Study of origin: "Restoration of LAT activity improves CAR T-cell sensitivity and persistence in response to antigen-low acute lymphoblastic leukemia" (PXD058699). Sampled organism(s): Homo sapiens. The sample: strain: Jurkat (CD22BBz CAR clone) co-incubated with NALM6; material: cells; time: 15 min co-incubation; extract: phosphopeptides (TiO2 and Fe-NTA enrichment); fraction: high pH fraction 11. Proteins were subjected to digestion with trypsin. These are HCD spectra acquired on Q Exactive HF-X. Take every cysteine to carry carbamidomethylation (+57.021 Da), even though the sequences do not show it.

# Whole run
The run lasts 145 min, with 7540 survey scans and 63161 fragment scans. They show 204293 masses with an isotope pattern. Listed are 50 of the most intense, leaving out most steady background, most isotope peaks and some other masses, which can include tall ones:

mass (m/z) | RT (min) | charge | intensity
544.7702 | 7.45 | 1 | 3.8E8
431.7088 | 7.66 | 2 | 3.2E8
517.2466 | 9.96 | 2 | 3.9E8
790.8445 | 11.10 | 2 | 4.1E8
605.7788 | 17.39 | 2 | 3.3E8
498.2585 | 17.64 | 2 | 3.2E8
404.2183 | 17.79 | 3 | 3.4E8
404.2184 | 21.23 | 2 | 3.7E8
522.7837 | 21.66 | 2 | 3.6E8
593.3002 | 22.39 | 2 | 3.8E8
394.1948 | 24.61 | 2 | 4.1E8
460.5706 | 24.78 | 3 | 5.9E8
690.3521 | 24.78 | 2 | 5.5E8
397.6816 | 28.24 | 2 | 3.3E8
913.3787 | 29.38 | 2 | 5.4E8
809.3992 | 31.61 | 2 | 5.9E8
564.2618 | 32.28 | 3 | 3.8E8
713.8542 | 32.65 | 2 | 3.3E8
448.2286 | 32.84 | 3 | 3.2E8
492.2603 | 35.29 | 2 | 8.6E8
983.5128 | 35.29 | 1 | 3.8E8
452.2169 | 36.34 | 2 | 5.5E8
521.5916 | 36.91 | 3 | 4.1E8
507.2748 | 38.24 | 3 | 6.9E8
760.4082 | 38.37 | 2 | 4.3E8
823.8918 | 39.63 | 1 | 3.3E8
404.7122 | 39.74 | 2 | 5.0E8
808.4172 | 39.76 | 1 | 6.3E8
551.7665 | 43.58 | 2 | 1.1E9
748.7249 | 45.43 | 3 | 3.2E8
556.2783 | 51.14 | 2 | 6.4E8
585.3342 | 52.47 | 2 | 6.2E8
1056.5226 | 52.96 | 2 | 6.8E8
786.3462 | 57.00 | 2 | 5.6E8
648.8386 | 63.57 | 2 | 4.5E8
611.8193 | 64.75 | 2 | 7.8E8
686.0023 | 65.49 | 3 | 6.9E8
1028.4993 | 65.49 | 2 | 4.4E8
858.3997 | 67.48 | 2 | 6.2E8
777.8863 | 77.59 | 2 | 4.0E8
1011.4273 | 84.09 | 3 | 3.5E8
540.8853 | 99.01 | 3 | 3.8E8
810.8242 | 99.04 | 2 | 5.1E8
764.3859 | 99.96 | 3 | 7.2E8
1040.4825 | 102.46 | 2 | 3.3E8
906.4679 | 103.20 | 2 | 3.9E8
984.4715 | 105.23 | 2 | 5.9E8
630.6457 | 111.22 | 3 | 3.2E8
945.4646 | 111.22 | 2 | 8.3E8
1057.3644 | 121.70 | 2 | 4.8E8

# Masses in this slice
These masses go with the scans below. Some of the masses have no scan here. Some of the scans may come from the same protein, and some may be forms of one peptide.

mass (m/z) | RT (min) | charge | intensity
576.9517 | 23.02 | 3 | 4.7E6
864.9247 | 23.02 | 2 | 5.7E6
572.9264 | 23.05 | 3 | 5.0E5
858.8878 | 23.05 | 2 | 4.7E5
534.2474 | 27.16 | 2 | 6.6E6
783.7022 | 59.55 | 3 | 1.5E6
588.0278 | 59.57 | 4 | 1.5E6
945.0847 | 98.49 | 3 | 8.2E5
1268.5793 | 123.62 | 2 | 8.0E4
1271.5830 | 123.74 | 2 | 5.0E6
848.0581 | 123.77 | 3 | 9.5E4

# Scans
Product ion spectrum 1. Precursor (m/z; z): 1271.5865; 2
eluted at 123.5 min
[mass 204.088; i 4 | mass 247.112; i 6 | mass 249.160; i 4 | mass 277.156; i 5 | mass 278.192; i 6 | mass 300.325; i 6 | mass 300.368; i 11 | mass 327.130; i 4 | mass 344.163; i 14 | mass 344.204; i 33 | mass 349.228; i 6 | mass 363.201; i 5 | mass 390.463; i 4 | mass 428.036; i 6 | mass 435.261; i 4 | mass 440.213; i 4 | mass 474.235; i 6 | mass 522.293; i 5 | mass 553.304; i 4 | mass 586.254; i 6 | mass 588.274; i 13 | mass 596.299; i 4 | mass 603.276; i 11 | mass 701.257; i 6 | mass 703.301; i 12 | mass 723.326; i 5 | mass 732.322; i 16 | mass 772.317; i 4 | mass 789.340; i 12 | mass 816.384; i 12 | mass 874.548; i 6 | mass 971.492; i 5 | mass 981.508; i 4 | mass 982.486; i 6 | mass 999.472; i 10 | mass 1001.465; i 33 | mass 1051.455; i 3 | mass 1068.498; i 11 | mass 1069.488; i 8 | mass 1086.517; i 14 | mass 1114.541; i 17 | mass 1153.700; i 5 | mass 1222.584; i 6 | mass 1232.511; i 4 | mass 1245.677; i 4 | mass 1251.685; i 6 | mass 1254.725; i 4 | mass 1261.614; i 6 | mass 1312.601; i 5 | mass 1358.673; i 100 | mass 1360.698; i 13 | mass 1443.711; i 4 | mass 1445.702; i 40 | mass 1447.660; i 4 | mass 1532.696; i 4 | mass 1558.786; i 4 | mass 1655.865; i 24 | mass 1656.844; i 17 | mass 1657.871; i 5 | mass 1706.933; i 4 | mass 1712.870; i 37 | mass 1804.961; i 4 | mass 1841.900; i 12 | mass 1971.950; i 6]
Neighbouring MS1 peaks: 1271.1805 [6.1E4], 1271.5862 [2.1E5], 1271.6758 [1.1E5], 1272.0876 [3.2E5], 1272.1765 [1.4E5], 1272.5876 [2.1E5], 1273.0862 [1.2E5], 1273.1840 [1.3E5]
Proposed sequence: YIS[Phospho]QEEGPLSPFLGQLDEDYR[Label:13C(6)]
Certainty: 0.99
Not ruled out: none
Protein: Zinc finger protein 318 (ZNF318, Q5VUA4)
Labelled peaks: 249.160 [a2] | 277.156 [b2] | 344.204 [y2] | 474.235 [b4-H3PO4] | 588.274 [y4] | 603.276 [b5-H3PO4] | 701.257 [b5] | 703.301 [y5] | 732.322 [b6-H3PO4] | 789.340 [b7-H3PO4] | 816.384 [y6] | 999.472 [b9-H3PO4] | 1001.465 [y8] | 1086.517 [b10-H3PO4] | 1114.541 [y9] | 1222.584 [precursor-H3PO4^2+] | 1261.614 [y10] | 1358.673 [y11] | 1443.711 [b13-H3PO4] | 1445.702 [y12] | 1558.786 [y13] | 1712.870 [y15] | 1841.900 [y16]

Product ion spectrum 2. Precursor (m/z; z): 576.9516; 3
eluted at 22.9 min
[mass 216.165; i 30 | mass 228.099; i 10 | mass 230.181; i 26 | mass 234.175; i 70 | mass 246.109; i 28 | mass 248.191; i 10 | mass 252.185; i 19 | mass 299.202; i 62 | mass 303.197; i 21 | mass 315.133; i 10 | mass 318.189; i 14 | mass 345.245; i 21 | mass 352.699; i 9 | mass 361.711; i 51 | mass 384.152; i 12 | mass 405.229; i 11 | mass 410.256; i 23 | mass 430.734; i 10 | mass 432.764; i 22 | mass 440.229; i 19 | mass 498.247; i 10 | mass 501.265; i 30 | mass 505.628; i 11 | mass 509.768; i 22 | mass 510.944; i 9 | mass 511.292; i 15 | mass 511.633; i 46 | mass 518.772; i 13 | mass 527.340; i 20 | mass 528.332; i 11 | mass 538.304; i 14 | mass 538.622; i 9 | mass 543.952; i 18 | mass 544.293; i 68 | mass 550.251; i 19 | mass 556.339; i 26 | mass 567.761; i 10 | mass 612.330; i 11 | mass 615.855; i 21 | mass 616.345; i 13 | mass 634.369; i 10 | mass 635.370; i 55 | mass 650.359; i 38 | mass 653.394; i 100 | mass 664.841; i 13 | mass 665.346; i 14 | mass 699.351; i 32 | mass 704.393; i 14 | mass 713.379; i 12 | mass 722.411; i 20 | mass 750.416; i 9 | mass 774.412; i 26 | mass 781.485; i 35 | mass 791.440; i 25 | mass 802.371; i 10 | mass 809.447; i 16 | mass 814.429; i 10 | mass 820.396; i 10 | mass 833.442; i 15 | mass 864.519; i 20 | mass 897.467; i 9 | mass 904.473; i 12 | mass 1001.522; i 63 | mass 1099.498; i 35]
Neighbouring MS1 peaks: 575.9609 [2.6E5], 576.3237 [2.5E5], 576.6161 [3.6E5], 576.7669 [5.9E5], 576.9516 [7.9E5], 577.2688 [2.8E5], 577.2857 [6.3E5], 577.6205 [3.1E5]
Proposed sequence: TK[Label:2H(4)]S[Phospho]PK[Label:2H(4)]PAES[Phospho]PQSATK[Label:2H(4)]
Certainty: 0.95
Not ruled out: none
Protein: Zinc finger protein 318 (ZNF318, Q5VUA4)
Labelled peaks: 216.165 [b2-H2O] | 230.181 [int PK[Label:2H(4)]] | 234.175 [b2] | 252.185 [y2] | 303.197 [b3-H3PO4] | 318.189 [y6^2+] | 352.699 [y7-H3PO4^2+] | 384.152 [b3-NH3] | 410.256 [y4] | 501.265 [y10-H3PO4^2+] | 538.304 [y5] | 544.293 [precursor-H3PO4^3+] | 550.251 [y10^2+] | 612.330 [b5-H2O] | 615.855 [y12-H3PO4^2+] | 635.370 [y6] | 664.841 [y12^2+] | 665.346 [y12^2+ isotope] | 699.351 [y13-H3PO4^2+] | 704.393 [y7-H3PO4] | 802.371 [y7] | 833.442 [y8-H3PO4] | 904.473 [y9-H3PO4] | 1001.522 [y10-H3PO4] | 1099.498 [y10]

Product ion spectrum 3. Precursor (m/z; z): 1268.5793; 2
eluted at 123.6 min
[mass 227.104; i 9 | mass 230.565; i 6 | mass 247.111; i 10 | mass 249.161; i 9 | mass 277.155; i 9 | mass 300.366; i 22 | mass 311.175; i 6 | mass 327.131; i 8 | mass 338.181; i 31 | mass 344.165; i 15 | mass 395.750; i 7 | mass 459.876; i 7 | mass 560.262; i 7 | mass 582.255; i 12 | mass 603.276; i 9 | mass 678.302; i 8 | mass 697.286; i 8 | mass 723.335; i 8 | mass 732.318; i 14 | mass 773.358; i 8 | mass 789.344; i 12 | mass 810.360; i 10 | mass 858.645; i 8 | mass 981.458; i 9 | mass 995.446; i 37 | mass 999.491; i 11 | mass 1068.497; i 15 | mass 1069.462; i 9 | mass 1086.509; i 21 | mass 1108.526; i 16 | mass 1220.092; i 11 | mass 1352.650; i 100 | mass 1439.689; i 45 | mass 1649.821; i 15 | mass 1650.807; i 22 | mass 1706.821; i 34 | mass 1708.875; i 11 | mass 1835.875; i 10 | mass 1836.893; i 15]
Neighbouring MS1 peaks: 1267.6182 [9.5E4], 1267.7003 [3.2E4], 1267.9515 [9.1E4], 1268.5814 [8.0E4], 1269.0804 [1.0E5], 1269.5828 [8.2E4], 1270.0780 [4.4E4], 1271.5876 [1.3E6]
Compared with scan 1, the neutral mass is about 6.01 Da lighter. Shared peaks include scan 1's b2. Moved by the same mass: scan 1's y2 to 338.181, y4 to 582.255, y5 to 697.286, y6 to 810.360, y8 to 995.446.
Proposed sequence: YIS[Phospho]QEEGPLSPFLGQLDEDYR
Certainty: 0.90
Not ruled out: none
Protein: Zinc finger protein 318 (ZNF318, Q5VUA4)
Labelled peaks: 249.161 [a2] | 277.155 [b2] | 338.181 [y2] | 582.255 [y4] | 603.276 [b5-H3PO4] | 697.286 [y5] | 732.318 [b6-H3PO4] | 789.344 [b7-H3PO4] | 810.360 [y6] | 995.446 [y8] | 999.491 [b9-H3PO4] | 1086.509 [b10-H3PO4] | 1108.526 [y9] | 1352.650 [y11] | 1439.689 [y12] | 1649.821 [y14] | 1706.821 [y15] | 1835.875 [y16] | 1836.893 [y16 isotope]

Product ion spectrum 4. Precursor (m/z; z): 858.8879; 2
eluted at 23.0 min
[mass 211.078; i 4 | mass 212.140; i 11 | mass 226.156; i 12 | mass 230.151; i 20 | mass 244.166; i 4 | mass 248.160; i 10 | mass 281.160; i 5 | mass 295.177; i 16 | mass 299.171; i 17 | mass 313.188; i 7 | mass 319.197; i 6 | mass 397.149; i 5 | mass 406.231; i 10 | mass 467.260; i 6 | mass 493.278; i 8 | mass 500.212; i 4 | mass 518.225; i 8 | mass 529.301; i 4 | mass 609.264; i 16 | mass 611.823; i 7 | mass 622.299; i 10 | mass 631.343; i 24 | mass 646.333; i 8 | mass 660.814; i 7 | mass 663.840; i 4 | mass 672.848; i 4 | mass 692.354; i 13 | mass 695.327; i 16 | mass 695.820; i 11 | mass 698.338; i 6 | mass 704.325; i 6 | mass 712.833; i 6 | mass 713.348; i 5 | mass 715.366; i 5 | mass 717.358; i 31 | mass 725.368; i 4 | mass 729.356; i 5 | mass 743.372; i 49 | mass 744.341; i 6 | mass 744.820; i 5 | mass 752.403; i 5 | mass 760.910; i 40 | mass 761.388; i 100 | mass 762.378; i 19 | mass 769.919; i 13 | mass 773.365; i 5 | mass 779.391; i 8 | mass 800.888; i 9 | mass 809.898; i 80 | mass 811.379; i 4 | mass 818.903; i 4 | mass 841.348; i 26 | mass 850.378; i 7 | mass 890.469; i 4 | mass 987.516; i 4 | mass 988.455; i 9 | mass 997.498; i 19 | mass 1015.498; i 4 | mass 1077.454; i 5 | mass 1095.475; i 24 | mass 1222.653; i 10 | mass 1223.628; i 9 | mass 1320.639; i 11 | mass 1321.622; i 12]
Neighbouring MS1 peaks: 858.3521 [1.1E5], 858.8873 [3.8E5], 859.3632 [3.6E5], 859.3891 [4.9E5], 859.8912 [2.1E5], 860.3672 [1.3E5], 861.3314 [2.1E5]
Proposed sequence: TKS[Phospho]PKPAES[Phospho]PQSATK
Certainty: 0.95
Not ruled out: none
Protein: Zinc finger protein 318 (ZNF318, Q5VUA4)
Labelled peaks: 212.140 [b2-H2O] | 230.151 [b2] | 248.160 [y2] | 299.171 [b3-H3PO4] | 319.197 [y3] | 397.149 [b3] | 406.231 [y4] | 611.823 [y12-H3PO4^2+] | 622.299 [b5] | 631.343 [y6] | 660.814 [y12^2+] | 695.327 [y13-H3PO4^2+] | 773.365 [b7-NH3] | 809.898 [precursor-H3PO4^2+] | 850.378 [precursor-NH3^2+] | 988.455 [b9-H3PO4] | 997.498 [y10-H3PO4] | 1077.454 [y10-H2O] | 1095.475 [y10] | 1222.653 [y12-H3PO4] | 1320.639 [y12]

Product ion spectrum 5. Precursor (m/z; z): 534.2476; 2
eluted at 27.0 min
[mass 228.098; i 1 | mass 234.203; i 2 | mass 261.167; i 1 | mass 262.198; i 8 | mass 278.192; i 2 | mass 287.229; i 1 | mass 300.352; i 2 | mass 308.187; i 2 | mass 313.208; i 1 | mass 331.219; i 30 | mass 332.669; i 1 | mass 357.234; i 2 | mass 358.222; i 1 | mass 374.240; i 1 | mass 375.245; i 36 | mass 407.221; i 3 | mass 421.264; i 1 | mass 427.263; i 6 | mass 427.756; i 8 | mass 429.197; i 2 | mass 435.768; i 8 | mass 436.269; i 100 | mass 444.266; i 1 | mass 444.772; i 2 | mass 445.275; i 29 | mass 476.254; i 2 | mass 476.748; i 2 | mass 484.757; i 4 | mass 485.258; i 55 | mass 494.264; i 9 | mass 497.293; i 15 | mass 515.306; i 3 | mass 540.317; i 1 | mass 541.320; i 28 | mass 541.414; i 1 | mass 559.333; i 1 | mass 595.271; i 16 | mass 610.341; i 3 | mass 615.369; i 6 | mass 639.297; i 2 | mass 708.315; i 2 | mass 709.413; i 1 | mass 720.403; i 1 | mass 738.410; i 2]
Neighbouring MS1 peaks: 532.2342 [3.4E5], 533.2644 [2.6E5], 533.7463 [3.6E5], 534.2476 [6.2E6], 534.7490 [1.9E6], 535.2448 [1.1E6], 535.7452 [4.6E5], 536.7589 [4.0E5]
Proposed sequence: R[Label:13C(6)]VS[Phospho]PS[Phospho]PPR[Label:13C(6)]
Certainty: 0.99
Not ruled out: none
Protein: Zinc finger protein 318 (ZNF318, Q5VUA4)
Labelled peaks: 234.203 [a2] | 261.167 [y2-NH3] | 262.198 [b2] | 278.192 [y2] | 331.219 [b3-H3PO4] | 357.234 [y3-H2O] | 358.222 [y3-NH3] | 375.245 [y3] | 429.197 [b3] | 444.266 [y4-H3PO4] | 485.258 [precursor-H3PO4^2+] | 541.320 [y5-H3PO4] | 595.271 [b5-H3PO4] | 639.297 [y5] | 708.315 [y6-H3PO4]

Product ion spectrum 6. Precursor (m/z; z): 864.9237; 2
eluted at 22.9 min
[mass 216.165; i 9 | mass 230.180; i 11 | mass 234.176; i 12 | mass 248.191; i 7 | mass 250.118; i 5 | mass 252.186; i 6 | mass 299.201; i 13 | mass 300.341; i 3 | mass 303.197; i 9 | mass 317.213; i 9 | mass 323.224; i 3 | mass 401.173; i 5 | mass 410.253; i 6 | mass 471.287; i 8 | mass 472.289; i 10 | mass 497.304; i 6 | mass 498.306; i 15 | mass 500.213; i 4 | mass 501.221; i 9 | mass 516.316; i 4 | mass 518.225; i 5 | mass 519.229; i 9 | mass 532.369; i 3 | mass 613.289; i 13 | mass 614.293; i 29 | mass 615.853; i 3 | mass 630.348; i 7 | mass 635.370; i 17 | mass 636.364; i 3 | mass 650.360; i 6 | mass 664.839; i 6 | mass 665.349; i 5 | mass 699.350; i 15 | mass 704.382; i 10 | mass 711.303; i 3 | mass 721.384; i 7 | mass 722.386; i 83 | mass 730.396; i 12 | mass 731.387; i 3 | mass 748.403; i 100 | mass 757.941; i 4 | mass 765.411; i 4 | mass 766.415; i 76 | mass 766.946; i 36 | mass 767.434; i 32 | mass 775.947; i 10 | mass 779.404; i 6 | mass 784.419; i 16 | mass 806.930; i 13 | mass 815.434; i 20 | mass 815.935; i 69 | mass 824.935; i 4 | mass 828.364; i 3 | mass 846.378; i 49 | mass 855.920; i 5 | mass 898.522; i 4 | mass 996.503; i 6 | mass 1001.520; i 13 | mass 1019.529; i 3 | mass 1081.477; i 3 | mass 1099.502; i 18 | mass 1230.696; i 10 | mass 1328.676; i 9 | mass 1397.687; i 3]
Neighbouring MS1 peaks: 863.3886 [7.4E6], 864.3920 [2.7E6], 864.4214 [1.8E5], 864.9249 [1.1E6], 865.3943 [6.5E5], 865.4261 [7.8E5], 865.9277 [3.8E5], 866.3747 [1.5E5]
Same neutral mass as scan 2, at another charge and at about the same time. Shared peaks include scan 2's b2, y2, y4, y6, y10 and y12^2+.
Proposed sequence: TK[Label:2H(4)]S[Phospho]PK[Label:2H(4)]PAES[Phospho]PQSATK[Label:2H(4)]
Certainty: 0.99
Not ruled out: none
Protein: Zinc finger protein 318 (ZNF318, Q5VUA4)
Labelled peaks: 216.165 [b2-H2O] | 234.176 [b2] | 252.186 [y2] | 303.197 [b3-H3PO4] | 323.224 [y3] | 401.173 [b3] | 410.253 [y4] | 532.369 [b5-H3PO4] | 615.853 [y12-H3PO4^2+] | 630.348 [b5] | 635.370 [y6] | 664.839 [y12^2+] | 699.350 [y13-H3PO4^2+] | 704.382 [y7-H3PO4] | 765.411 [y14-H3PO4^2+] | 815.935 [precursor-H3PO4^2+] | 855.920 [precursor-H2O^2+] | 996.503 [b9-H3PO4] | 1001.520 [y10-H3PO4] | 1081.477 [y10-H2O] | 1099.502 [y10] | 1230.696 [y12-H3PO4] | 1328.676 [y12] | 1397.687 [y13-H3PO4]

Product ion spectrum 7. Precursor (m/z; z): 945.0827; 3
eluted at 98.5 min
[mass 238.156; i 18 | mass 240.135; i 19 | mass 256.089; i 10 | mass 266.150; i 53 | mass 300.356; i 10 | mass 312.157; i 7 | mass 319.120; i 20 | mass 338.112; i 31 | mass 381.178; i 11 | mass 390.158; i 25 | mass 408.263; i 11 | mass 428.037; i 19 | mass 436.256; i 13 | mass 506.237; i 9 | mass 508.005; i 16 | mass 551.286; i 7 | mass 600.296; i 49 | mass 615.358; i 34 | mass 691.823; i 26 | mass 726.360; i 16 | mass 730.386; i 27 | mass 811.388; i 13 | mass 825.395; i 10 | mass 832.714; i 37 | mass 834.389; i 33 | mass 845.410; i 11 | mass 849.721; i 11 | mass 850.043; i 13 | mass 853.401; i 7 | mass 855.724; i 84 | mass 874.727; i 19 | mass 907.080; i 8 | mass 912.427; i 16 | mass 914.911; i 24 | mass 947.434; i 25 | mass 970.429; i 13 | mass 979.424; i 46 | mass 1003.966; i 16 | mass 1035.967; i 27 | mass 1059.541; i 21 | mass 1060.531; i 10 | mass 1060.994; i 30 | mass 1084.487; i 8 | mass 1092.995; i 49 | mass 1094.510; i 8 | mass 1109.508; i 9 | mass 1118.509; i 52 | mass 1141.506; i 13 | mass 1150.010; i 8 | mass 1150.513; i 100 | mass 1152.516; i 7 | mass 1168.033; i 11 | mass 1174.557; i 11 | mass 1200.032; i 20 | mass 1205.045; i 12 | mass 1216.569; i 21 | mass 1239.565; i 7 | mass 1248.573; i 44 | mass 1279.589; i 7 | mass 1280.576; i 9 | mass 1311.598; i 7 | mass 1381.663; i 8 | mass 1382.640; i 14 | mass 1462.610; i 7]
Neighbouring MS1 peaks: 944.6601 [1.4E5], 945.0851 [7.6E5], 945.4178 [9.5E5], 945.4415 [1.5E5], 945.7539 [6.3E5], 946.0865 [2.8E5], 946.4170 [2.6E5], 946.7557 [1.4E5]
Proposed sequence: LGS[Phospho]PVDNLEDM[Oxidation]DR[Label:13C(6)]DDLTDDSVFTR[Label:13C(6)]
Certainty: 0.99
Not ruled out: none
Protein: Zinc finger protein 318 (ZNF318, Q5VUA4)
Labelled peaks: 240.135 [b3-H3PO4] | 312.157 [int PVD] | 338.112 [b3] | 436.256 [b5-H3PO4] | 551.286 [b6-H3PO4] | 615.358 [y5] | 726.360 [y12^2+] | 730.386 [y6] | 832.714 [y21^3+] | 845.410 [y7] | 912.427 [precursor-H3PO4^3+] | 914.911 [y15^2+] | 947.434 [y16-CH4SO^2+] | 970.429 [y16-H2O^2+] | 979.424 [y16^2+] | 1003.966 [y17-CH4SO^2+] | 1035.967 [y17^2+] | 1059.541 [y9] | 1060.994 [y18-CH4SO^2+] | 1084.487 [y18-NH3^2+] | 1092.995 [y18^2+] | 1118.509 [y19-CH4SO^2+] | 1141.506 [y19-H2O^2+] | 1150.513 [y19^2+] | 1168.033 [y20-CH4SO^2+] | 1174.557 [y10] | 1200.032 [y20^2+] | 1216.569 [y21-CH4SO^2+] | 1239.565 [y21-H2O^2+] | 1248.573 [y21^2+] | 1311.598 [y23-H3PO4^2+]

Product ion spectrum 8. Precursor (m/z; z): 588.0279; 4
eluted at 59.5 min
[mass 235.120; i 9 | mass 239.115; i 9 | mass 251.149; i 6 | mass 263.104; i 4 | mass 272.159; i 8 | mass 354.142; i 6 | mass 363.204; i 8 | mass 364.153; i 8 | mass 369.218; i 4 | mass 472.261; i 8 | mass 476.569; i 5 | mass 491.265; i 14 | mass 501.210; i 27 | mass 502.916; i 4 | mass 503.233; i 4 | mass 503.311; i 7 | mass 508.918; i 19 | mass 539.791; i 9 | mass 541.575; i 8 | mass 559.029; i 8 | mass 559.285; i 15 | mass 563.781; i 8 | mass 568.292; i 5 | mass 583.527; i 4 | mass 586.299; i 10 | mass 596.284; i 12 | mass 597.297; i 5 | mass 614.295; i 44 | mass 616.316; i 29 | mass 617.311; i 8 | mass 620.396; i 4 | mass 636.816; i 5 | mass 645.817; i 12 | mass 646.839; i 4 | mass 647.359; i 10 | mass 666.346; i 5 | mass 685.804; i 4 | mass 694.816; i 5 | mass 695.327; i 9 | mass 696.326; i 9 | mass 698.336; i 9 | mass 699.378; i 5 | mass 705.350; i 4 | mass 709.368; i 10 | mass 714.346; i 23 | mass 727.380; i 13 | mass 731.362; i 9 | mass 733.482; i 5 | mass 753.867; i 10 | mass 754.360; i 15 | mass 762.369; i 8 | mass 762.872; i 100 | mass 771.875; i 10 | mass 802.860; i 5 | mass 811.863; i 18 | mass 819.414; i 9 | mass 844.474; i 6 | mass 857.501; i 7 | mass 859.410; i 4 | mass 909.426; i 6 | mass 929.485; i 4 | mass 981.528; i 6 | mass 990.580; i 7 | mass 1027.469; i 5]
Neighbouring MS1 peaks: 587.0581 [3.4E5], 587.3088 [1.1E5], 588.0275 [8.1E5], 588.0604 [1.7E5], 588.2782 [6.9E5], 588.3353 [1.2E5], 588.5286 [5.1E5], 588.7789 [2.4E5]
Proposed sequence: HTDFLLPHER[Label:13C(6)]AS[Phospho]QDGSGFSR[Label:13C(6)]
Certainty: 0.99
Not ruled out: none
Protein: Zinc finger protein 318 (ZNF318, Q5VUA4)
Labelled peaks: 235.120 [int PH] | 239.115 [b2] | 251.149 [y2-NH3] | 263.104 [int DF] | 354.142 [b3] | 364.153 [int TDF] | 472.261 [y4] | 501.210 [b4] | 541.575 [y14^3+] | 583.527 [precursor-H2O^4+] | 586.299 [a5] | 596.284 [b5-H2O] | 614.295 [b5] | 616.316 [y6] | 645.817 [y12-H3PO4^2+] | 685.804 [y12-H2O^2+] | 709.368 [b6-H2O] | 714.346 [y13-H3PO4^2+] | 727.380 [b6] | 762.872 [y14-H3PO4^2+] | 802.860 [y14-H2O^2+] | 811.863 [y14^2+] | 819.414 [y15-H3PO4^2+] | 859.410 [y8]

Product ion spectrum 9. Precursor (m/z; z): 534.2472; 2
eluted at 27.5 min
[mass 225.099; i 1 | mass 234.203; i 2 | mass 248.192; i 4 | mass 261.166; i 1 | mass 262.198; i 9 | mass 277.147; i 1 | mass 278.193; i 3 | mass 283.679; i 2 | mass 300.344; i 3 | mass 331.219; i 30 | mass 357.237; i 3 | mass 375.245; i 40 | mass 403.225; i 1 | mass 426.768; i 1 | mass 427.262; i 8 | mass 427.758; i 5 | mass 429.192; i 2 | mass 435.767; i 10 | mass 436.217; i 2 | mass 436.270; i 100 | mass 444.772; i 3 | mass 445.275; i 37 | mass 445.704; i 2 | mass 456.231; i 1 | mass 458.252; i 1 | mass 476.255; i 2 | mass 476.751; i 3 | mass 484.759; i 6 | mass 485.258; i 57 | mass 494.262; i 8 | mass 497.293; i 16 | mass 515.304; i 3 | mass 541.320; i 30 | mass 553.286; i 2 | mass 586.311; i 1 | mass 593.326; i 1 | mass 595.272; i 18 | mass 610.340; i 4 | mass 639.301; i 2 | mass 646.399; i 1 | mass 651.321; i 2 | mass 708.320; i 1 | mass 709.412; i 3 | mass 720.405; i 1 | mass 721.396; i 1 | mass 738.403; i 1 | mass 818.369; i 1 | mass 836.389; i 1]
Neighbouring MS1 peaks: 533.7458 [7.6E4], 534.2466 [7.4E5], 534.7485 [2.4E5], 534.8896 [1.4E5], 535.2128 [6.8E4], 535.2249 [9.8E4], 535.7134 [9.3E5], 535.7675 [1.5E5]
Same precursor as scan 5 and at about the same time. Shared peaks include scan 5's b2, b3, y2, y3 and y5.
Proposed sequence: R[Label:13C(6)]VS[Phospho]PS[Phospho]PPR[Label:13C(6)]
Certainty: 0.99
Not ruled out: none
Protein: Zinc finger protein 318 (ZNF318, Q5VUA4)
Labelled peaks: 234.203 [a2] | 261.166 [y2-NH3] | 262.198 [b2] | 278.193 [y2] | 331.219 [b3-H3PO4] | 357.237 [y3-H2O] | 375.245 [y3] | 429.192 [b3] | 485.258 [precursor-H3PO4^2+] | 541.320 [y5-H3PO4] | 595.272 [b5-H3PO4] | 639.301 [y5] | 708.320 [y6-H3PO4]

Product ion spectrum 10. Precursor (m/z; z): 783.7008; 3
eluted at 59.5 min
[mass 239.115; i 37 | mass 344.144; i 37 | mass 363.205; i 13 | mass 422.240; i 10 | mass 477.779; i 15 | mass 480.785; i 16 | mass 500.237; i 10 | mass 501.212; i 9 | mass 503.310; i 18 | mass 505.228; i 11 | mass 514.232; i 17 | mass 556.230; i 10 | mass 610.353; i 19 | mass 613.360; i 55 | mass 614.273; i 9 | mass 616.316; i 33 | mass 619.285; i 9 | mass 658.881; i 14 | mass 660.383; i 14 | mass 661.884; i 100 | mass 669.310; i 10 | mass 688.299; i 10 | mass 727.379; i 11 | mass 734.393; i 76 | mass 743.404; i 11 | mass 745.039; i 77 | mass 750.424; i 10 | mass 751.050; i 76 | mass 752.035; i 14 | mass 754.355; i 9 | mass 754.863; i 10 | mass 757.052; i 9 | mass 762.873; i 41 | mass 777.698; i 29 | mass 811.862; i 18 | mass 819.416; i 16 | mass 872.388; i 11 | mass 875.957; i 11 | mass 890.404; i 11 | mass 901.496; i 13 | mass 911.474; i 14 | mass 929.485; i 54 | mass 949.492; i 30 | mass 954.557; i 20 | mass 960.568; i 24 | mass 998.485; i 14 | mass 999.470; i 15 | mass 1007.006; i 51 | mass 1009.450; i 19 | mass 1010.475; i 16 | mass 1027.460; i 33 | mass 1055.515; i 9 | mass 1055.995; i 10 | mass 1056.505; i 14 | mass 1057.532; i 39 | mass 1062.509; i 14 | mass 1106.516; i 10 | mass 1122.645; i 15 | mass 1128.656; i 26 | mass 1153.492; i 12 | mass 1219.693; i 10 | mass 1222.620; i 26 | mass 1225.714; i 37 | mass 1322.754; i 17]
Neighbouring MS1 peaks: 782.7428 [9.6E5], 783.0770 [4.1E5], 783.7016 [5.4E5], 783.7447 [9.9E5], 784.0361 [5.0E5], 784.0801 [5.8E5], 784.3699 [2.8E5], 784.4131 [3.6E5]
Same neutral mass as scan 8, at another charge and at about the same time. Recurring here: scan 8's b2, b4, b6, y6 and y14^2+.
Proposed sequence: HTDFLLPHER[Label:13C(6)]AS[Phospho]QDGSGFSR[Label:13C(6)]
Certainty: 0.85
Not ruled out: other - 0.15
Protein: Zinc finger protein 318 (ZNF318, Q5VUA4)
Labelled peaks: 239.115 [b2] | 500.237 [y10-H3PO4^2+] | 501.212 [b4] | 616.316 [y6] | 727.379 [b6] | 762.873 [y14-H3PO4^2+] | 777.698 [precursor-H2O^3+] | 811.862 [y14^2+] | 819.416 [y15-H3PO4^2+] | 875.957 [y16-H3PO4^2+] | 949.492 [y17-H3PO4^2+] | 998.485 [y17^2+] | 999.470 [y10-H3PO4] | 1007.006 [y18-H3PO4^2+] | 1055.995 [y18^2+] | 1056.505 [y18^2+ isotope] | 1057.532 [y19-H3PO4^2+] | 1106.516 [y19^2+]

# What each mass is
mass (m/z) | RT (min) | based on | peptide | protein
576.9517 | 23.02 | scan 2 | TK[Label:2H(4)]S[Phospho]PK[Label:2H(4)]PAES[Phospho]PQSATK[Label:2H(4)] | ZNF318
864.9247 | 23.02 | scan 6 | TK[Label:2H(4)]S[Phospho]PK[Label:2H(4)]PAES[Phospho]PQSATK[Label:2H(4)] | ZNF318
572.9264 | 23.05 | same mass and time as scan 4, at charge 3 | TKS[Phospho]PKPAES[Phospho]PQSATK | ZNF318
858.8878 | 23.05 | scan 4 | TKS[Phospho]PKPAES[Phospho]PQSATK | ZNF318
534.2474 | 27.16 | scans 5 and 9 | R[Label:13C(6)]VS[Phospho]PS[Phospho]PPR[Label:13C(6)] | ZNF318
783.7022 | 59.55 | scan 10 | HTDFLLPHER[Label:13C(6)]AS[Phospho]QDGSGFSR[Label:13C(6)] | ZNF318
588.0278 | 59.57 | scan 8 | HTDFLLPHER[Label:13C(6)]AS[Phospho]QDGSGFSR[Label:13C(6)] | ZNF318
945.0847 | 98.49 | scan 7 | LGS[Phospho]PVDNLEDM[Oxidation]DR[Label:13C(6)]DDLTDDSVFTR[Label:13C(6)] | ZNF318
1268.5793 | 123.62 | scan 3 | YIS[Phospho]QEEGPLSPFLGQLDEDYR | ZNF318
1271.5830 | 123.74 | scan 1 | YIS[Phospho]QEEGPLSPFLGQLDEDYR[Label:13C(6)] | ZNF318
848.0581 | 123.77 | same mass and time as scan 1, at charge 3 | YIS[Phospho]QEEGPLSPFLGQLDEDYR[Label:13C(6)] | ZNF318

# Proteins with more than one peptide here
- Scans 1, 2, 3, 4, 5, 6, 7, 8, 9 and 10: 5 peptides of Zinc finger protein 318 (ZNF318, Q5VUA4). These scans cover residues 77-84, 171-194, 205-225, 490-509 and 1035-1049 of its 2279 residues.